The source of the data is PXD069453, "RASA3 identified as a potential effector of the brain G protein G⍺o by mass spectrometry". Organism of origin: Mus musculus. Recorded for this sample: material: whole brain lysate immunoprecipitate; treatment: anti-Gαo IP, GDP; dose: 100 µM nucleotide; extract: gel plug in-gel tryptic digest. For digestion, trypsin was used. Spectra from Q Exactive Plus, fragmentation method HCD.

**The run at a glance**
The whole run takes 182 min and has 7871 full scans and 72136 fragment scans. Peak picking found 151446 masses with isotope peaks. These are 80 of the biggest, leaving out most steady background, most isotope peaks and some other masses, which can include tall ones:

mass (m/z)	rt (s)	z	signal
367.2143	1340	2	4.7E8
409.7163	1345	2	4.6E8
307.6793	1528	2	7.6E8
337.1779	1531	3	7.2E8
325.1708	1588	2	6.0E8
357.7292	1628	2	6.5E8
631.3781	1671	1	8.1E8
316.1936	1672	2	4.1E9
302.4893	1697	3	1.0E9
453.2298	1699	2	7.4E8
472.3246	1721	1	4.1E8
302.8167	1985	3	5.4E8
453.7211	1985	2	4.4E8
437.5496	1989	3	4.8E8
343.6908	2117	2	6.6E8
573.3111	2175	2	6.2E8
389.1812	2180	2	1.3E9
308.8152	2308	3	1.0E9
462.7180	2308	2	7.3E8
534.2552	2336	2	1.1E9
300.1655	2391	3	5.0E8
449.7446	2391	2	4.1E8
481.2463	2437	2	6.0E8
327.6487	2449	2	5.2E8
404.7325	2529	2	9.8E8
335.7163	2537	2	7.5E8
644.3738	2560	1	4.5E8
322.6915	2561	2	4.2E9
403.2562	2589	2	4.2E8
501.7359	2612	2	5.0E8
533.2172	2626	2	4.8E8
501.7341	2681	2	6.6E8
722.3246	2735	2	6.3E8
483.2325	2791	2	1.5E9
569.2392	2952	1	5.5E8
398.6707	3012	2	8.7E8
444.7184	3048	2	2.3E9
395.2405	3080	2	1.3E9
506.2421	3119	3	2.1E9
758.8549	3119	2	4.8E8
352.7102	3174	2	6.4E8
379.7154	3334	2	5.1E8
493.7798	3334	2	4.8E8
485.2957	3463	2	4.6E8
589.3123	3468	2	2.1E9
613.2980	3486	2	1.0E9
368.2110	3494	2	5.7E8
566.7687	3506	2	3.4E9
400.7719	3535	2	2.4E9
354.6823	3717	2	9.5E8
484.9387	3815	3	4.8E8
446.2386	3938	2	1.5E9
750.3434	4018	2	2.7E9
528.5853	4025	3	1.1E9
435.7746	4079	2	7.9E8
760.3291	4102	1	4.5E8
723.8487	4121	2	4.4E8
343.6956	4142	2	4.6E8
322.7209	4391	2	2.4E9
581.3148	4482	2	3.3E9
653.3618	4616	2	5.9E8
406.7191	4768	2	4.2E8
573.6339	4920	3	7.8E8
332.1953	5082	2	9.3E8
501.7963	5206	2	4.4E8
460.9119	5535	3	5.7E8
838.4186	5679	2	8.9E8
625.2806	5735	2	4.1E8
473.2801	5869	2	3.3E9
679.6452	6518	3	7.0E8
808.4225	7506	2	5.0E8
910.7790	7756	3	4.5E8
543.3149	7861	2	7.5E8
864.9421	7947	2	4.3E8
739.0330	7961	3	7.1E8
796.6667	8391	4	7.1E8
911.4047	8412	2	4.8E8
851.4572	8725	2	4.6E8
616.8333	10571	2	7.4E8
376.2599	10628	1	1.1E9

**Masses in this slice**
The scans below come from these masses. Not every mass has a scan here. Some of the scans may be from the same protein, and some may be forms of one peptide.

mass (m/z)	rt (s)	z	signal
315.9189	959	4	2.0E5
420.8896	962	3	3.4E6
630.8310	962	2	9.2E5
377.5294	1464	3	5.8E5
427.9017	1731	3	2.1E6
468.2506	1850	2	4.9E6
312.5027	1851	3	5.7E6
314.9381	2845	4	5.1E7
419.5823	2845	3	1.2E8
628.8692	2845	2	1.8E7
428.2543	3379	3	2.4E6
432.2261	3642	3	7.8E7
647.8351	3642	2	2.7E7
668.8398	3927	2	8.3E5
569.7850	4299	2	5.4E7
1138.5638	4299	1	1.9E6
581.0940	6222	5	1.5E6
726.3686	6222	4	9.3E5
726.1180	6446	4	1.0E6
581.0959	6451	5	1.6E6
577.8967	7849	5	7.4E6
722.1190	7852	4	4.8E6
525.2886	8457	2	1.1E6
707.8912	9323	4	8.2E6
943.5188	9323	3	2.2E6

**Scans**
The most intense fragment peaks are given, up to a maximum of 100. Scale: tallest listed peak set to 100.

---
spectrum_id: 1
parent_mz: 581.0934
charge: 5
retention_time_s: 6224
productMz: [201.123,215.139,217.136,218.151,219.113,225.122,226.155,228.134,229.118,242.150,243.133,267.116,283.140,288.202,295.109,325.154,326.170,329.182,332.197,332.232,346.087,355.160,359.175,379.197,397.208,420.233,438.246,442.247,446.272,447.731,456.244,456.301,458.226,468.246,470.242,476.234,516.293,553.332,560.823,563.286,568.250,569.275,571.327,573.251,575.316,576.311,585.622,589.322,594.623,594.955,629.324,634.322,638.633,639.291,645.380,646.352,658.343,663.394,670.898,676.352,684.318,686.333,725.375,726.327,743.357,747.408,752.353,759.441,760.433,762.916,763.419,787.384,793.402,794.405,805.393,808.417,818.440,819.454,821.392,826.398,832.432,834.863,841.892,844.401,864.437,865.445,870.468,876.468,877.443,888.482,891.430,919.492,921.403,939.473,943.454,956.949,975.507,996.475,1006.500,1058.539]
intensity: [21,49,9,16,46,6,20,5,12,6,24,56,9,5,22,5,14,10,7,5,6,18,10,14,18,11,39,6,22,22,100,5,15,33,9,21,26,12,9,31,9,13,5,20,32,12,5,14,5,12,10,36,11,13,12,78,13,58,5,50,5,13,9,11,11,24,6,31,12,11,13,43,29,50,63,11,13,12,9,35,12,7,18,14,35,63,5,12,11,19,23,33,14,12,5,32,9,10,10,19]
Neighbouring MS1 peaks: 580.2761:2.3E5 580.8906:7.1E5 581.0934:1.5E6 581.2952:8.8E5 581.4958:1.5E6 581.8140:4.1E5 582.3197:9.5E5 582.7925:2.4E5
ID: LEERYDDLKEEM[+15.9949]TLMLNVPKPGHK
Certainty: probable
Assignments:
215.139	a(2)
225.122	b(2)-H2O
243.133	b(2)
332.197	y(6)++
438.246	y(4)
560.823	y(10)++
594.623	b(14)+++
663.394	y(6)
834.863	b(13)++
891.430	b(14)++
921.403	b(7)
956.949	b(15)++

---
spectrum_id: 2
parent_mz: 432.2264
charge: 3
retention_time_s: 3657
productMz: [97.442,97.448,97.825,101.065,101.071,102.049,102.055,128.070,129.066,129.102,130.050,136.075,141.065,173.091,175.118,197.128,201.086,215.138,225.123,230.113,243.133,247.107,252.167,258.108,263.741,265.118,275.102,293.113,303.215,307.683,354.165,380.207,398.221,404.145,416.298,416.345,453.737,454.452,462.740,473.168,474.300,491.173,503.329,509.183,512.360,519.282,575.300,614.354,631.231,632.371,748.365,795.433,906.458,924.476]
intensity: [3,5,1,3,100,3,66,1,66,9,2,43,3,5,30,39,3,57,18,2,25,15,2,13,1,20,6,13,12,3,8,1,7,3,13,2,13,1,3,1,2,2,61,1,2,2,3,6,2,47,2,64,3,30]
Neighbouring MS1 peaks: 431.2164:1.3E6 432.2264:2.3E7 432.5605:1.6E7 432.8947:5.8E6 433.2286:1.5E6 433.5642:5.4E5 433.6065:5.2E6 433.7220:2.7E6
ID: GAELEYESLKR
Certainty: secure
Assignments:
101.071	a(2)
102.055	imm(E)
129.066	b(2)
136.075	imm(Y)
173.091	int(AE-CO)
175.118	y(1)
201.086	int(AE)
215.138	int(EL-CO)
225.123	int(EL-H2O)
230.113	a(3)
243.133	int(EL)
252.167	y(4)++
258.108	b(3)
265.118	int(EY-CO)
275.102	int(EY-H2O)
293.113	int(EY)
303.215	y(2)
307.683	y(5)-H2O++
398.221	y(6)++
416.298	y(3)
453.737	y(7)-H2O++
462.740	y(7)++
503.329	y(4)
509.183	int(EYES)
519.282	y(8)++
614.354	y(5)-H2O
632.371	y(5)
795.433	y(6)
906.458	y(7)-H2O
924.476	y(7)

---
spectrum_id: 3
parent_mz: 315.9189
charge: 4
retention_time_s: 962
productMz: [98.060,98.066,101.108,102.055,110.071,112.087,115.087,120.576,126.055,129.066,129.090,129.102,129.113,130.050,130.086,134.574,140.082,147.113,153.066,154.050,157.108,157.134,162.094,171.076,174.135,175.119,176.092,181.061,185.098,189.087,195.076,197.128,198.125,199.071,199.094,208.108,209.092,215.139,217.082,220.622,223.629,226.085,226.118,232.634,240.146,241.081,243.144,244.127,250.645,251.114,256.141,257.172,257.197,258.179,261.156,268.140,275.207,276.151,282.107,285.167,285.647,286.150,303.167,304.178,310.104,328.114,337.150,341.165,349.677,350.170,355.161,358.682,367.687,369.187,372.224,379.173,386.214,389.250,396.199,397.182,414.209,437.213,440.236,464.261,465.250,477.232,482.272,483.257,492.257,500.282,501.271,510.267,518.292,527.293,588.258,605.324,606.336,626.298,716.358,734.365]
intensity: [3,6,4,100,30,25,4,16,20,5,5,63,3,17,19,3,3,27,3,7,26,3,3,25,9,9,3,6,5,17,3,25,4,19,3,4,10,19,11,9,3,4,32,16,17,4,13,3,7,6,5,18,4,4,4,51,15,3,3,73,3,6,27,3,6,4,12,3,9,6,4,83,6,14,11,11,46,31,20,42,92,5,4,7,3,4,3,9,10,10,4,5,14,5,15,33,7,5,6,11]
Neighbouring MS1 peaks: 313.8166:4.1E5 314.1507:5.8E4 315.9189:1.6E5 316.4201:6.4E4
ID: RQELESENKK
Certainty: secure
Assignments:
101.108	imm(K)
102.055	imm(E)
112.087	imm(R-NH3)
129.102	y(1)-H2O
129.113	a(1)
130.086	y(1)-NH3
134.574	b(2)-NH3++
147.113	y(1)
189.087	int(ES-CO)
199.071	int(ES-H2O)
199.094	b(3)-NH3++
217.082	int(ES)
243.144	int(NK)
250.645	y(4)-H2O++
257.172	a(2)
257.197	y(2)-H2O
258.179	y(2)-NH3
268.140	b(2)-NH3
275.207	y(2)
285.167	b(2)
303.167	y(5)++
358.682	y(6)-H2O++
367.687	y(6)++
372.224	y(3)-NH3
386.214	a(3)
389.250	y(3)
396.199	b(3)-H2O
397.182	b(3)-NH3
414.209	b(3)
500.282	y(4)-H2O
501.271	y(4)-NH3
510.267	b(4)-NH3
518.292	y(4)
527.293	b(4)
605.324	y(5)
716.358	y(6)-H2O
734.365	y(6)

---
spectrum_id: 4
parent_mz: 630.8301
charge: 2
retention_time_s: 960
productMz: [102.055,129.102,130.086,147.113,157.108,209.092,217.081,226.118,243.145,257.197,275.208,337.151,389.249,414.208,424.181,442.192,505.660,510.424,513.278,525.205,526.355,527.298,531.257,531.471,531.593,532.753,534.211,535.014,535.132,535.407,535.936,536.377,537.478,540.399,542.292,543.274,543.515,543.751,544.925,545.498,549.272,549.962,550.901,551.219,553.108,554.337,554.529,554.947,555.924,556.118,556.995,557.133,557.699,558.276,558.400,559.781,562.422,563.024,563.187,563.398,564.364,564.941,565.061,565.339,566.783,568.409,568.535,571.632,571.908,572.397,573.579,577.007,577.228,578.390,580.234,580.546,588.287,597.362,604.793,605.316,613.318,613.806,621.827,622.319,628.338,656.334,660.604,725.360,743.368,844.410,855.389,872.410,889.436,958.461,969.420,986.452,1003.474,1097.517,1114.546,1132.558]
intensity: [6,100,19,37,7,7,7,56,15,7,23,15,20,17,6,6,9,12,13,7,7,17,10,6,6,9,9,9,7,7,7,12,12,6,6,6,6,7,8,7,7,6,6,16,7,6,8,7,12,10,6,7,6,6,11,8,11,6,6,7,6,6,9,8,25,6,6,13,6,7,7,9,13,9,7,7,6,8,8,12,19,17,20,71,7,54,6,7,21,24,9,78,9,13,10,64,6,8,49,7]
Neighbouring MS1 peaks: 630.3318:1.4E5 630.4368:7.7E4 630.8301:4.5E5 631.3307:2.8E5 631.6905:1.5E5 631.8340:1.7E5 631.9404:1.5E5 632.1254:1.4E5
Same neutral mass as scan 3, at another charge and at about the same time. Recurring here: that scan's b(3), b(4), y(1), y(2) and y(3).
ID: RQELESENKK
Certainty: secure
Assignments:
102.055	imm(E)
129.102	y(1)-H2O
130.086	y(1)-NH3
147.113	y(1)
257.197	y(2)-H2O
275.208	y(2)
389.249	y(3)
414.208	b(3)
527.298	b(4)
621.827	prec-H2O++
622.319	prec-NH3++
628.338	a(5)
656.334	b(5)
725.360	b(6)-H2O
743.368	b(6)
844.410	a(7)
855.389	b(7)-NH3
872.410	b(7)
958.461	a(8)
969.420	b(8)-NH3
986.452	b(8)
1097.517	b(9)-NH3
1114.546	b(9)

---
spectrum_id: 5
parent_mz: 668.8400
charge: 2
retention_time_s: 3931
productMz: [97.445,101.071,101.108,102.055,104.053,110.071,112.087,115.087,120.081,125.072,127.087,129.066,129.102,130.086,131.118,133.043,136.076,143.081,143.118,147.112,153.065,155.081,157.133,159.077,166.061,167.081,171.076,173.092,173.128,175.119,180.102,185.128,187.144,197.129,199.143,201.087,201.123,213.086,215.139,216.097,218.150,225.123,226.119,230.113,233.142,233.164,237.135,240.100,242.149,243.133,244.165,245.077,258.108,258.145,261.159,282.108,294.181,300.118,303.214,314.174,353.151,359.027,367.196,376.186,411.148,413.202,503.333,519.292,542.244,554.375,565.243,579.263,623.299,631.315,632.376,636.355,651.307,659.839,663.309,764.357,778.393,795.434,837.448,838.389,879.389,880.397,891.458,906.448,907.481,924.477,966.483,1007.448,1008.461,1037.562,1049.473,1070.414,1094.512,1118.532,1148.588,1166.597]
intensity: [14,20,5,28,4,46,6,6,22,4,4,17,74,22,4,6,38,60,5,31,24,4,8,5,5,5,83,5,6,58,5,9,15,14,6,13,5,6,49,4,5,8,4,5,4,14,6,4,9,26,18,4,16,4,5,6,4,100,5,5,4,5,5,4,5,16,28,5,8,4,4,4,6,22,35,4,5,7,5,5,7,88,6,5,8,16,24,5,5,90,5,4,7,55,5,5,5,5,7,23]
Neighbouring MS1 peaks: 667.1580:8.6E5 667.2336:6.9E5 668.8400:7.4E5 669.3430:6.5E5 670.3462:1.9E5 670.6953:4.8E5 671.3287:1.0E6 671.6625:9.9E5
Compared with scan 2, the neutral mass is about 42.01 Da heavier. Shared peaks include scan 2's y(1), y(2), y(4), y(5), y(6) and y(7). Shifted by that mass: that scan's b(2) to 171.076, b(3) to 300.118.
ID: [+42.0106]-GAELEYESLKR
Certainty: favoured
Assignments:
101.108	imm(K)
102.055	imm(E)
112.087	imm(R-NH3)
136.076	imm(Y)
143.081	a(2)
153.065	b(2)-H2O
171.076	b(2)
173.092	int(AE-CO)
173.128	int(SL-CO)
175.119	y(1)
201.087	int(AE)
201.123	int(SL)
215.139	int(EL-CO)
225.123	int(EL-H2O)
243.133	int(EL)
282.108	b(3)-H2O
300.118	b(3)
303.214	y(2)
413.202	b(4)
503.333	y(4)
542.244	b(5)
632.376	y(5)
659.839	prec-H2O++
795.434	y(6)
924.477	y(7)
1037.562	y(8)
1148.588	y(9)-H2O
1166.597	y(9)

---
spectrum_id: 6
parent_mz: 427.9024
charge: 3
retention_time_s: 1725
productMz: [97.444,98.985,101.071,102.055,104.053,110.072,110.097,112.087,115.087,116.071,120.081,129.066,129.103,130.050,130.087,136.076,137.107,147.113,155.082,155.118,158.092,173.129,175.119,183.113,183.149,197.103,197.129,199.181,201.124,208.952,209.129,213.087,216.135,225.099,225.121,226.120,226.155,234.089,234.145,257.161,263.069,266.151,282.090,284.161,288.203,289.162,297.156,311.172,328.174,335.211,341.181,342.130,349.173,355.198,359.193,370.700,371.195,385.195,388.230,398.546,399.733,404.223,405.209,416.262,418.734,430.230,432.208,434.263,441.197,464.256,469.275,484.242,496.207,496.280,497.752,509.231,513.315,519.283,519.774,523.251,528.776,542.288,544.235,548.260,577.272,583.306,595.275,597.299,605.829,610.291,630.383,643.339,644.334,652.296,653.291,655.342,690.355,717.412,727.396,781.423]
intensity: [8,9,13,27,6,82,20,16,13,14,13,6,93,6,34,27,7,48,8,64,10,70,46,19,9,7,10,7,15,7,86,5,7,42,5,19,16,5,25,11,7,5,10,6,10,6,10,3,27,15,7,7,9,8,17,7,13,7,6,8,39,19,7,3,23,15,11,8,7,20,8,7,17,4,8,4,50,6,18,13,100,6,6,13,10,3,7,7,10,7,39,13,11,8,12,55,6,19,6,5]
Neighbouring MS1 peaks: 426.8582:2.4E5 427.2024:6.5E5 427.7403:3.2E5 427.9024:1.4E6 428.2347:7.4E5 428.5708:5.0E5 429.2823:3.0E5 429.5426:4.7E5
ID: [+26.0157]-AKEEERPQIR
Certainty: probable
Assignments:
101.071	imm(Q)
102.055	imm(E)
112.087	imm(R-NH3)
158.092	y(1)-NH3
175.119	y(1)
209.129	b(2)-NH3
226.155	b(2)
257.161	y(4)++
288.203	y(2)
335.211	y(5)++
355.198	b(3)
385.195	b(6)++
399.733	y(6)++
416.262	y(3)
464.256	y(7)++
484.242	b(4)
497.752	b(8)++
513.315	y(4)
519.774	y(8)-H2O++
528.776	y(8)++
544.235	int(EEER)
595.275	b(5)-H2O

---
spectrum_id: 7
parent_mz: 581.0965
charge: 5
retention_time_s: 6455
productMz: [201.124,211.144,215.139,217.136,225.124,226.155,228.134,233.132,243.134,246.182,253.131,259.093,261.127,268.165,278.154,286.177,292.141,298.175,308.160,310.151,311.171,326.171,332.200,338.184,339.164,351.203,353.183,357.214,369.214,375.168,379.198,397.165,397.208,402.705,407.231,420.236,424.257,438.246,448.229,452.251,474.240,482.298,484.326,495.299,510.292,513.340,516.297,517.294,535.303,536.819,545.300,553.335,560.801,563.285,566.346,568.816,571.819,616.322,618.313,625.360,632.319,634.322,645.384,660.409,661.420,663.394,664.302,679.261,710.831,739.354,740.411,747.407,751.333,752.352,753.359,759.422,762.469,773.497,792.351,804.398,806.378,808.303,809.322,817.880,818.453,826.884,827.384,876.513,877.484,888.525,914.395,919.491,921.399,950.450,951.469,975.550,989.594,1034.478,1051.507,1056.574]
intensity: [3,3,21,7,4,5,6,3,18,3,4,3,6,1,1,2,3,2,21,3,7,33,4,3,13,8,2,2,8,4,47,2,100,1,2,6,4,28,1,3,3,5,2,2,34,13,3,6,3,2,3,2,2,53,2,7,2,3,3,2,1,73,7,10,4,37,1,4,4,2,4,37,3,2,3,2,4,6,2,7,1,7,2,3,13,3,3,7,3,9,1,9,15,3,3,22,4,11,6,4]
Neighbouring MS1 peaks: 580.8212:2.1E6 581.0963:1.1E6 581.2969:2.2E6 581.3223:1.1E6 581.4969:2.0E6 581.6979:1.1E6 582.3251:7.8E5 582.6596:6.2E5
The same precursor as scan 1, but 4 min later. A modification may sit on another residue here, which would move the fragments between the two sites. The peaks in common include scan 1's b(2), b(7), y(4), y(6) and y(6)++.
ID: LEERYDDLKEEMTLM[+15.9949]LNVPKPGHK
Certainty: secure
Assignments:
215.139	a(2)
225.124	b(2)-H2O
243.134	b(2)
332.200	y(6)++
420.236	y(4)-H2O
438.246	y(4)
495.299	y(9)++
536.819	y(10)-CH4SO++
566.346	y(5)
568.816	y(10)++
625.360	y(11)++
663.394	y(6)
710.831	b(11)++
762.469	y(7)
806.378	b(6)
817.880	b(13)-H2O++
826.884	b(13)++
827.384	b(13)++ M+1
876.513	y(8)
921.399	b(7)
989.594	y(9)
1034.478	b(8)

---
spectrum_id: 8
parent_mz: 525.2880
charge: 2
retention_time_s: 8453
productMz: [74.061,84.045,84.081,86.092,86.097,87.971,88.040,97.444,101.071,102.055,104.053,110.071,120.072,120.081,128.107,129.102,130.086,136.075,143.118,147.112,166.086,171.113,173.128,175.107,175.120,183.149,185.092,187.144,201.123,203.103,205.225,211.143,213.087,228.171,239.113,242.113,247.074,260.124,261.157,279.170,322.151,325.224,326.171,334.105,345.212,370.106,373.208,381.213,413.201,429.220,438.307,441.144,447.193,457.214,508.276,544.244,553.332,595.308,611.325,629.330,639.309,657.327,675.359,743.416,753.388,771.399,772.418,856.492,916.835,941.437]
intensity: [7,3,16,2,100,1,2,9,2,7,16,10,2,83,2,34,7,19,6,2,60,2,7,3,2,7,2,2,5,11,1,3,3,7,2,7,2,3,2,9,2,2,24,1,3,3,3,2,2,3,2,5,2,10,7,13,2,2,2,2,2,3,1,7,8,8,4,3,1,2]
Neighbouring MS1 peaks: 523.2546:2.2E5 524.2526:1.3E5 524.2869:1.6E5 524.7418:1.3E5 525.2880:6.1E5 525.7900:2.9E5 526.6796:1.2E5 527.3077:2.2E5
ID: KVPLDMSLF
Certainty: secure
Assignments:
84.081	imm(K-NH3)
86.097	imm(L/I)
88.040	imm(D)
104.053	imm(M)
120.081	imm(F)
166.086	y(1)
173.128	int(SL-CO)
201.123	int(SL)
211.143	b(2)-NH3
228.171	b(2)
247.074	int(DM)
279.170	y(2)
325.224	b(3)
326.171	int(PLD)
334.105	int(DMS)
438.307	b(4)
447.193	int(LDMS)
457.214	int(PLDM)
544.244	int(PLDMS)
553.332	b(5)
657.327	int(PLDMSL)
743.416	a(7)
753.388	b(7)-H2O
771.399	b(7)

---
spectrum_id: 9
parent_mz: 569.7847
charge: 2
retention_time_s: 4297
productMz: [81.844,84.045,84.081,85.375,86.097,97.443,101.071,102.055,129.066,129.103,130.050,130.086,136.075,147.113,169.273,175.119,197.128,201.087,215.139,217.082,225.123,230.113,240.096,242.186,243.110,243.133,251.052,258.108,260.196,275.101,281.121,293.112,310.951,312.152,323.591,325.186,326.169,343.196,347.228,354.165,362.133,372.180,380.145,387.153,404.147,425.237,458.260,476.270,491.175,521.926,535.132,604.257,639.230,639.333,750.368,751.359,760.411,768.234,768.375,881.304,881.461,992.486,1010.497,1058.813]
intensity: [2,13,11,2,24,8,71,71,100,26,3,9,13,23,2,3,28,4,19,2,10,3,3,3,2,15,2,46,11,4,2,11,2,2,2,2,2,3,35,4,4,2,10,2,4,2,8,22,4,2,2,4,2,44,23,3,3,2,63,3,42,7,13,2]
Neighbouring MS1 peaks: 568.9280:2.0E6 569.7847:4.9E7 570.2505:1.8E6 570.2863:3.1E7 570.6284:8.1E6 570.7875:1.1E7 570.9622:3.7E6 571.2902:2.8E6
Compared with scan 2, the neutral mass is about 156.10 Da lighter. Recurring here: scan 2's b(2) and b(3). Moved by the same mass: scan 2's y(2) to 147.113 (y(1) here), y(3) to 260.196 (y(2) here), y(4) to 347.228 (y(3) here), y(5) to 476.270 (y(4) here), y(6) to 639.333 (y(5) here).
ID: GAELEYESLK
Certainty: secure
Assignments:
84.045	imm(E-H2O)
84.081	imm(K-NH3)
86.097	imm(L/I)
101.071	a(2)
102.055	imm(E)
129.066	b(2)
129.103	y(1)-H2O
130.086	y(1)-NH3
136.075	imm(Y)
147.113	y(1)
201.087	int(AE)
215.139	int(EL-CO)
217.082	int(ES)
225.123	int(EL-H2O)
230.113	a(3)
240.096	b(3)-H2O
242.186	y(2)-H2O
243.133	int(EL)
258.108	b(3)
260.196	y(2)
275.101	int(EY-H2O)
293.112	int(EY)
347.228	y(3)
362.133	int(YES-H2O)
380.145	int(YES)
458.260	y(4)-H2O
476.270	y(4)
639.333	y(5)
750.368	y(6)-H2O
768.375	y(6)
881.461	y(7)
992.486	y(8)-H2O
1010.497	y(8)

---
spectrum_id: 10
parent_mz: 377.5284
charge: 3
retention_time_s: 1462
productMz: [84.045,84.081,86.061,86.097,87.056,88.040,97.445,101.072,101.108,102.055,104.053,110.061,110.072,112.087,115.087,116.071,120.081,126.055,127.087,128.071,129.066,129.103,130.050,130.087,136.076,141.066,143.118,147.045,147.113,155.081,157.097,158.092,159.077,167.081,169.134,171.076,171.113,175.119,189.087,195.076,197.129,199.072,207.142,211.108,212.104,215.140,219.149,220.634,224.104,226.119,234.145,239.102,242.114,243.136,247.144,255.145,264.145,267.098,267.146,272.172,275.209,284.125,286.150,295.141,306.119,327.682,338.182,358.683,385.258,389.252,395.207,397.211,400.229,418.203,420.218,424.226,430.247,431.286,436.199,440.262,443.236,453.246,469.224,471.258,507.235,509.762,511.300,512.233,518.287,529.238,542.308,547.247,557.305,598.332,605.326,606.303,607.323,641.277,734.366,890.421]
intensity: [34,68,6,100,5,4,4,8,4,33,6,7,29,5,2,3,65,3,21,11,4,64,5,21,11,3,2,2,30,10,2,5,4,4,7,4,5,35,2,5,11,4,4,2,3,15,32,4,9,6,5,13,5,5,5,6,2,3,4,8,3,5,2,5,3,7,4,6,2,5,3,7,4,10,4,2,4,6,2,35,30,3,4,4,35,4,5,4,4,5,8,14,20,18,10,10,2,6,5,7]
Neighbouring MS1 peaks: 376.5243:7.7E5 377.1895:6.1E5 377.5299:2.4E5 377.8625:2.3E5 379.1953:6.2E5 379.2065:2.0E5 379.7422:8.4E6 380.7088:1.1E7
Compared with scan 4, the neutral mass is about 130.08 Da lighter. The peaks in common include scan 4's y(1), y(2) and y(3). Shifted by that mass: that scan's b(3) to 284.125 (b(2) here), b(4) to 397.211 (b(3) here).
ID: [+26.0157]-QELESENKK
Certainty: favoured
Assignments:
84.045	imm(E-H2O)
84.081	imm(K-NH3)
86.097	imm(L/I)
87.056	imm(N)
101.072	imm(Q)
101.108	imm(K)
102.055	imm(E)
127.087	a(1)
129.103	y(1)-H2O
130.087	y(1)-NH3
147.113	y(1)
155.081	b(1)
267.098	b(2)-NH3
275.209	y(2)
284.125	b(2)
358.683	y(6)-H2O++
389.252	y(3)
397.211	b(3)
424.226	y(7)++
518.287	y(4)
605.326	y(5)
734.366	y(6)

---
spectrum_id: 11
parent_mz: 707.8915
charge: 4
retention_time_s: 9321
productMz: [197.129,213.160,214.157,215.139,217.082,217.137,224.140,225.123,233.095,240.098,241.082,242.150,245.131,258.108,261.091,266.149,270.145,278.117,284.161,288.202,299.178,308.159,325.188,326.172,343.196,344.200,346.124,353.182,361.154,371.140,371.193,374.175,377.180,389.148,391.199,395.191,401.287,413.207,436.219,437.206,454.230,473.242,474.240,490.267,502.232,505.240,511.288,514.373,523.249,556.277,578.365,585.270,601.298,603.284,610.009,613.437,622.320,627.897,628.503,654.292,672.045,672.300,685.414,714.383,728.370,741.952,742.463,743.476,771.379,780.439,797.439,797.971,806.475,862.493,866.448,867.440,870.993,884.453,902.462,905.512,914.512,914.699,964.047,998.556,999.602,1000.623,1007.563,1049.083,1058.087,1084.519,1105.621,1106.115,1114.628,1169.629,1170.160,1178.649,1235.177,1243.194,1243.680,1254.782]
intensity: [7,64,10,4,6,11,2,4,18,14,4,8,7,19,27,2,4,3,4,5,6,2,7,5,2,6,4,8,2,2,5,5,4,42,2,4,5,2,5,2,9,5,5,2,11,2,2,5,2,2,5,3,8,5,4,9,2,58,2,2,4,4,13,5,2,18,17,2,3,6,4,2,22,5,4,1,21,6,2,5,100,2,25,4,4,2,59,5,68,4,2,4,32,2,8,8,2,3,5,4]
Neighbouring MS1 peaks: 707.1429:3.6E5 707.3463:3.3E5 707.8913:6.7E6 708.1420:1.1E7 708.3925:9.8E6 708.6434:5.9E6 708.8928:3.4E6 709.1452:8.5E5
ID: VLMEQLTSVSEELDVRKEEVLILR
Certainty: secure
Assignments:
197.129	int(LT-H2O)
213.160	b(2)
214.157	int(QL-CO)
215.139	int(LT)
217.082	int(SE)
217.137	int(LM-CO)
233.095	int(ME-CO)
240.098	int(EQ-H2O)
242.150	int(QL)
245.131	int(LM)
258.108	int(EQ)
261.091	int(ME)
288.202	y(2)
325.188	int(QLT-H2O)
343.196	int(QLT)
344.200	b(3)
346.124	int(SEE)
353.182	int(EQL-H2O)
371.140	int(MEQ-H2O)
371.193	int(EQL)
374.175	int(LME)
389.148	int(MEQ)
401.287	y(3)
473.242	b(4)
502.232	int(LMEQ)
514.373	y(4)
578.365	y(9)++
601.298	b(5)
610.009	y(15)+++
613.437	y(5)
627.897	y(10)++
672.045	y(17)+++
685.414	y(11)++
714.383	b(6)
741.952	y(12)++
797.971	y(13)-NH3++
806.475	y(13)++
862.493	y(14)-NH3++
870.993	y(14)++
884.453	b(8)-H2O
902.462	b(8)
905.512	y(15)-H2O++
914.512	y(15)++
964.047	y(16)++
998.556	y(17)-H2O++
1007.563	y(17)++
1049.083	y(18)-H2O++
1058.087	y(18)++
1105.621	y(19)-H2O++
1106.115	y(19)-NH3++
1114.628	y(19)++
1178.649	y(20)++
1243.194	y(21)++
1254.782	y(10)

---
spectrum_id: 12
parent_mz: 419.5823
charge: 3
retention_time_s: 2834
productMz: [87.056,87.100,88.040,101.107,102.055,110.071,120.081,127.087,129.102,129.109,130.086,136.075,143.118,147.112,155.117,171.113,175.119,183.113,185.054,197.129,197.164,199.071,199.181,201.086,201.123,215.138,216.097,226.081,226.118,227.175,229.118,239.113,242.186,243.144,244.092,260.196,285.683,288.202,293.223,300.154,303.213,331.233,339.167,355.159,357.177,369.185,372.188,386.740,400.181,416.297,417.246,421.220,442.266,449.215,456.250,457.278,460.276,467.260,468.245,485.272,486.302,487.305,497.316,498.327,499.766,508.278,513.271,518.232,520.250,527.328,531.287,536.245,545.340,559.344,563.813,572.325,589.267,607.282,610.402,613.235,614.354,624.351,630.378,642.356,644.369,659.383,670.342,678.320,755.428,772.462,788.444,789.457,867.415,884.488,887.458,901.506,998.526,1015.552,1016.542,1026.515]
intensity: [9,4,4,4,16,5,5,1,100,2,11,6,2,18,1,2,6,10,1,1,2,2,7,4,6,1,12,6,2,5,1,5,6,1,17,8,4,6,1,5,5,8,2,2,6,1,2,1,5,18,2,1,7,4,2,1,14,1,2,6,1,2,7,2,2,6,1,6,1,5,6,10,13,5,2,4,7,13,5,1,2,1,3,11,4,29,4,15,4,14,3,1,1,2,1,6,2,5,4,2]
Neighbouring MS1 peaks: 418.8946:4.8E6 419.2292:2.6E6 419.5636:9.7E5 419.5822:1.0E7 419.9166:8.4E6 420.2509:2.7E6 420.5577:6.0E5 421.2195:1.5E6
ID: LKNELNELRK
Certainty: secure
Assignments:
87.056	imm(N)
101.107	imm(K)
102.055	imm(E)
129.102	y(1)-H2O
130.086	y(1)-NH3
147.112	y(1)
242.186	b(2)
303.213	y(2)
339.167	int(NEL-H2O)
357.177	int(NEL)
372.188	int(KNE)
386.740	y(6)++
416.297	y(3)
421.220	b(7)++
457.278	a(4)
467.260	b(4)-H2O
468.245	b(4)-NH3
485.272	b(4)
499.766	y(8)-NH3++
508.278	y(8)++
527.328	y(4)-H2O
545.340	y(4)
563.813	y(9)-NH3++
572.325	y(9)++
642.356	y(5)-NH3
659.383	y(5)
772.462	y(6)
884.488	y(7)-NH3
901.506	y(7)
998.526	y(8)-NH3
1015.552	y(8)

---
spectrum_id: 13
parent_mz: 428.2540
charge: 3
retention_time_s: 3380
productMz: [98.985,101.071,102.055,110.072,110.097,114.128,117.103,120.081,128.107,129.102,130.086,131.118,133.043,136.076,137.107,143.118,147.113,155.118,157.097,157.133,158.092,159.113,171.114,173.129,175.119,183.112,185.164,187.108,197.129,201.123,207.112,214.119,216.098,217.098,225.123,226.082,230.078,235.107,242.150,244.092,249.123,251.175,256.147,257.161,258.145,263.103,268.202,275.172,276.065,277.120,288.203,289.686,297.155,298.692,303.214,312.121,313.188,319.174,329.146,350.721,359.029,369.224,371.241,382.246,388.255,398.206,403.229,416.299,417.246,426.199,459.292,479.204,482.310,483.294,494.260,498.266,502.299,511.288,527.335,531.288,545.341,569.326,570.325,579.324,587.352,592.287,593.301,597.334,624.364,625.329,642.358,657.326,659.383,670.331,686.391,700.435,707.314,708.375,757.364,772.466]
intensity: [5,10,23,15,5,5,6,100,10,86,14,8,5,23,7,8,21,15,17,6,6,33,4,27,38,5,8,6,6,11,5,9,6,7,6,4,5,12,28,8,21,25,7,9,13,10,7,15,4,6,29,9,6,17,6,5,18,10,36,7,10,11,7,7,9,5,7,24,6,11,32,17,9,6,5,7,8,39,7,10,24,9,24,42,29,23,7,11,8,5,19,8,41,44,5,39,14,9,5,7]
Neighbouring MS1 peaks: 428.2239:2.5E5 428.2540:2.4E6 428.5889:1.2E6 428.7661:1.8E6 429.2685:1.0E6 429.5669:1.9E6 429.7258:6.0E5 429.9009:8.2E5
Against scan 12, the neutral mass is about 26.02 Da heavier. Shared peaks include scan 12's y(1), y(2), y(3), y(4), y(5) and y(6). Moved by the same mass: that scan's b(2) to 268.202, b(4) to 511.288.
ID: [+26.0157]-LKNELNELRK
Certainty: probable
Assignments:
102.055	imm(E)
129.102	y(1)-H2O
130.086	y(1)-NH3
147.113	y(1)
183.112	b(3)-NH3++
251.175	b(2)-NH3
256.147	b(4)++
268.202	b(2)
303.214	y(2)
382.246	b(3)
416.299	y(3)
483.294	a(4)
494.260	b(4)-NH3
511.288	b(4)
527.335	y(4)-H2O
545.341	y(4)
642.358	y(5)-NH3
659.383	y(5)
772.466	y(6)

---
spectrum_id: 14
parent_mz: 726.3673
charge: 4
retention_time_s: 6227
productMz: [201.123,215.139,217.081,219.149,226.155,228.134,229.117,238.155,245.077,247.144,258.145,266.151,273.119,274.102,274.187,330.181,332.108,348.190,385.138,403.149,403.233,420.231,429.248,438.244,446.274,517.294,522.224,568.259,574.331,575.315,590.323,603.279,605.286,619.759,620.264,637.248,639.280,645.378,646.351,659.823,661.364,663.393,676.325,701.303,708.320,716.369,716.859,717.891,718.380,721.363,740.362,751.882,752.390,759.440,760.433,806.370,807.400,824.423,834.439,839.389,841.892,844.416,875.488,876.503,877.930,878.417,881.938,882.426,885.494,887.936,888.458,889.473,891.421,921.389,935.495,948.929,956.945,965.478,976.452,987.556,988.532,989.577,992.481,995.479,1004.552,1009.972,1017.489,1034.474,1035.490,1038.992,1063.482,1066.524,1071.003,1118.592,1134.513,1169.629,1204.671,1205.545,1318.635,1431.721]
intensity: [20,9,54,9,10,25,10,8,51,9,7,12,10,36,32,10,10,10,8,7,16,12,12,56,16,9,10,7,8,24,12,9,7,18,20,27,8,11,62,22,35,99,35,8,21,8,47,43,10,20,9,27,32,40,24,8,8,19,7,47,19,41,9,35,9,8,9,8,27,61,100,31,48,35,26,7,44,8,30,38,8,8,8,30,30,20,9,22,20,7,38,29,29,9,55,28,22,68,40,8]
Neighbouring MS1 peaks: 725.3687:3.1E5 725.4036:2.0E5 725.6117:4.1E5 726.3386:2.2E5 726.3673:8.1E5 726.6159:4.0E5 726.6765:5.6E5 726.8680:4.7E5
ID: LEERYDDLKEEM[+15.9949]TLMLNVPKPGHK isolated at M+1
Certainty: favoured
Next best: LEERYDDLKEEMTLM[+15.9949]LNVPKPGHK isolated at M+1 (outside chance)
Assignments for the leading candidate:
215.139	a(2)
420.231	y(4)-H2O
438.244	y(4)
663.393	y(6)
806.370	b(6)
876.503	y(8)
882.426	b(14)-H2O++
891.421	b(14)++
921.389	b(7)
956.945	b(15)++
989.577	y(9)
1034.474	b(8)

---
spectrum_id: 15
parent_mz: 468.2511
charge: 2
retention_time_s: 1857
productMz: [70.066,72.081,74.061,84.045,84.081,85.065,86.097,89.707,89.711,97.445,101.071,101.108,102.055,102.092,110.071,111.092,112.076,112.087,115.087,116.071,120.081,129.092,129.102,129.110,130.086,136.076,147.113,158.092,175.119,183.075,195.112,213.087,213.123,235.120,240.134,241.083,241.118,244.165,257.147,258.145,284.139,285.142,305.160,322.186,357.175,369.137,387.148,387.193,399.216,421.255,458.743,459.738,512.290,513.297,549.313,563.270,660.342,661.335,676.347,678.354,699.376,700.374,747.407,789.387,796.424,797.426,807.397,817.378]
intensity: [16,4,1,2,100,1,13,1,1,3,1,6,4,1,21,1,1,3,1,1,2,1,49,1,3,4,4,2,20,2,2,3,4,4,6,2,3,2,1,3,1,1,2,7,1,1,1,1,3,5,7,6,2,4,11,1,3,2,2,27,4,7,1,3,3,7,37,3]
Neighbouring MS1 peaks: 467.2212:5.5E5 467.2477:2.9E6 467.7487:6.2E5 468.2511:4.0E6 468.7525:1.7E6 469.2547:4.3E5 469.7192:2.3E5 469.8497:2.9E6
ID: KEEQVFR
Certainty: secure
Assignments:
72.081	imm(V)
84.045	imm(E-H2O)
84.081	imm(K-NH3)
101.071	imm(Q)
101.108	a(1)
102.055	imm(E)
112.087	imm(R-NH3)
120.081	imm(F)
158.092	y(1)-NH3
175.119	y(1)
240.134	b(2)-H2O
241.118	b(2)-NH3
258.145	b(2)
305.160	y(2)-NH3
322.186	y(2)
357.175	int(EQV)
369.137	int(EEQ-H2O)
387.148	int(EEQ)
387.193	b(3)
421.255	y(3)
459.738	prec-NH3++
549.313	y(4)
660.342	y(5)-H2O
661.335	y(5)-NH3
678.354	y(5)
789.387	y(6)-H2O
807.397	y(6)

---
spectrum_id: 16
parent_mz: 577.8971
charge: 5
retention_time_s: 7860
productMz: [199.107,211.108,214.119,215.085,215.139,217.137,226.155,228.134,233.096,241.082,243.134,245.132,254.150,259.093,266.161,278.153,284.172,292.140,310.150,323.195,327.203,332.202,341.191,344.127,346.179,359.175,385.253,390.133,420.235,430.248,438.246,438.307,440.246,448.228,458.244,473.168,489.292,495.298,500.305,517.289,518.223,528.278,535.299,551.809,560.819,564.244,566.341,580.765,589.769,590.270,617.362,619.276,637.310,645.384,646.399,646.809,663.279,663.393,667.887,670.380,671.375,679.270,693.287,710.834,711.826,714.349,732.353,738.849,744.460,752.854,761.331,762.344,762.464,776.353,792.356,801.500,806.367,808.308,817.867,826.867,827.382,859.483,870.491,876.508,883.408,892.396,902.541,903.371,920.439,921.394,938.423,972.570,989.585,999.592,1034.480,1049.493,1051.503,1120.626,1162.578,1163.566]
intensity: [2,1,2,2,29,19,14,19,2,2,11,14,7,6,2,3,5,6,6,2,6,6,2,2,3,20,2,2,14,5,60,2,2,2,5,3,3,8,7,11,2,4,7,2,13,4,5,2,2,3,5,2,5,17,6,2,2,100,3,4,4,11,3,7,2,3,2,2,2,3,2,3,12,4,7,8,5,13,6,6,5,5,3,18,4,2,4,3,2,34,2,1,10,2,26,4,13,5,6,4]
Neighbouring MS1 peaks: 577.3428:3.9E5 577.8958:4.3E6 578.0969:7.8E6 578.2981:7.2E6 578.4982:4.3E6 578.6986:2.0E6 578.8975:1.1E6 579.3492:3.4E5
Against scan 1, the neutral mass is about 15.98 Da lighter. Shared peaks include scan 1's b(2), b(7), y(4), y(6), y(6)++ and y(10)++.
ID: LEERYDDLKEEMTLMLNVPKPGHK
Certainty: secure
Assignments:
214.119	int(NV)
215.085	int(MT-H2O)
215.139	a(2)
217.137	int(LM-CO)
226.155	int(PK)
228.134	int(LN)
233.096	int(MT)
241.082	int(EE-H2O)
243.134	b(2)
245.132	int(LM)
259.093	int(EE)
266.161	y(2)-H2O
284.172	y(2)
292.140	int(PGH)
327.203	int(LNV)
332.202	y(6)++
341.191	y(3)
346.179	b(5)++
359.175	int(MLN)
390.133	int(EEM)
420.235	y(4)-H2O
430.248	y(8)-NH3++
438.246	y(4)
458.244	int(MLNV)
495.298	y(9)++
517.289	int(PKPGH)
528.278	b(4)
560.819	y(10)++
564.244	int(ERYD)
566.341	y(5)
617.362	y(11)++
637.310	b(10)-H2O++
663.393	y(6)
667.887	y(12)++
710.834	b(11)++
762.464	y(7)
776.353	b(12)++
806.367	b(6)
817.867	b(13)-H2O++
859.483	y(8)-NH3
876.508	y(8)
921.394	b(7)
972.570	y(9)-NH3
989.585	y(9)
1034.480	b(8)
1120.626	y(10)
1162.578	b(9)

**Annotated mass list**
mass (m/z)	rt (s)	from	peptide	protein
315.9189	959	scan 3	RQELESENKK	Myo5a (or a close relative)
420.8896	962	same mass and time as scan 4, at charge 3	RQELESENKK	Myo5a (or a close relative)
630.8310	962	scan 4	RQELESENKK	Myo5a (or a close relative)
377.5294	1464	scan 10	[+26.0157]-QELESENKK (uncertain)	Myo5a (or a close relative), if the peptide is right
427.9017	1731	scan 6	[+26.0157]-AKEEERPQIR	Myo5a
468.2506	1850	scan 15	KEEQVFR	Myo5a
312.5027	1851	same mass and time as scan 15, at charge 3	KEEQVFR	Myo5a
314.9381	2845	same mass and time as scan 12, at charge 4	LKNELNELRK	Myo5a
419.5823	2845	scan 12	LKNELNELRK	Myo5a
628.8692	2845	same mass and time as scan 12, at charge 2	LKNELNELRK	Myo5a
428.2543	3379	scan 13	[+26.0157]-LKNELNELRK	Myo5a
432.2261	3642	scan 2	GAELEYESLKR	Myo5a
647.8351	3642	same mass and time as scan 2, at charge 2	GAELEYESLKR	Myo5a
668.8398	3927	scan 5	[+42.0106]-GAELEYESLKR (uncertain)	Myo5a, if the peptide is right
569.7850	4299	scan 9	GAELEYESLK	Myo5a
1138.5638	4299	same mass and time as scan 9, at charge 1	GAELEYESLK	Myo5a
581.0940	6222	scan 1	LEERYDDLKEEM[+15.9949]TLMLNVPKPGHK	Myo5a
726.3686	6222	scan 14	LEERYDDLKEEM[+15.9949]TLMLNVPKPGHK isolated at M+1 (site uncertain)	Myo5a
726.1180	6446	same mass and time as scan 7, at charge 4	LEERYDDLKEEMTLM[+15.9949]LNVPKPGHK	Myo5a
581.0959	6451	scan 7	LEERYDDLKEEMTLM[+15.9949]LNVPKPGHK	Myo5a
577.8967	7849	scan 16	LEERYDDLKEEMTLMLNVPKPGHK	Myo5a
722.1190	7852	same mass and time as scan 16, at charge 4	LEERYDDLKEEMTLMLNVPKPGHK	Myo5a
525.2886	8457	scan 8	KVPLDMSLF	Myo5a
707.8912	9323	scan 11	VLMEQLTSVSEELDVRKEEVLILR	Myo5a
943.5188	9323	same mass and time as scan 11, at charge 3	VLMEQLTSVSEELDVRKEEVLILR	Myo5a

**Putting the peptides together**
- Scans 1, 2, 3, 4, 6, 7, 8, 9, 11, 12, 13, 14, 15 and 16: 9 peptides of Unconventional myosin-Va (Myo5a, Q99104). These scans cover residues 1088-1111, 1147-1155, 1179-1185, 1188-1227 and 1247-1270 of its 1853 residues. 1 of the peptides could also come from a close relative. Scans 5 and 10 may belong here too.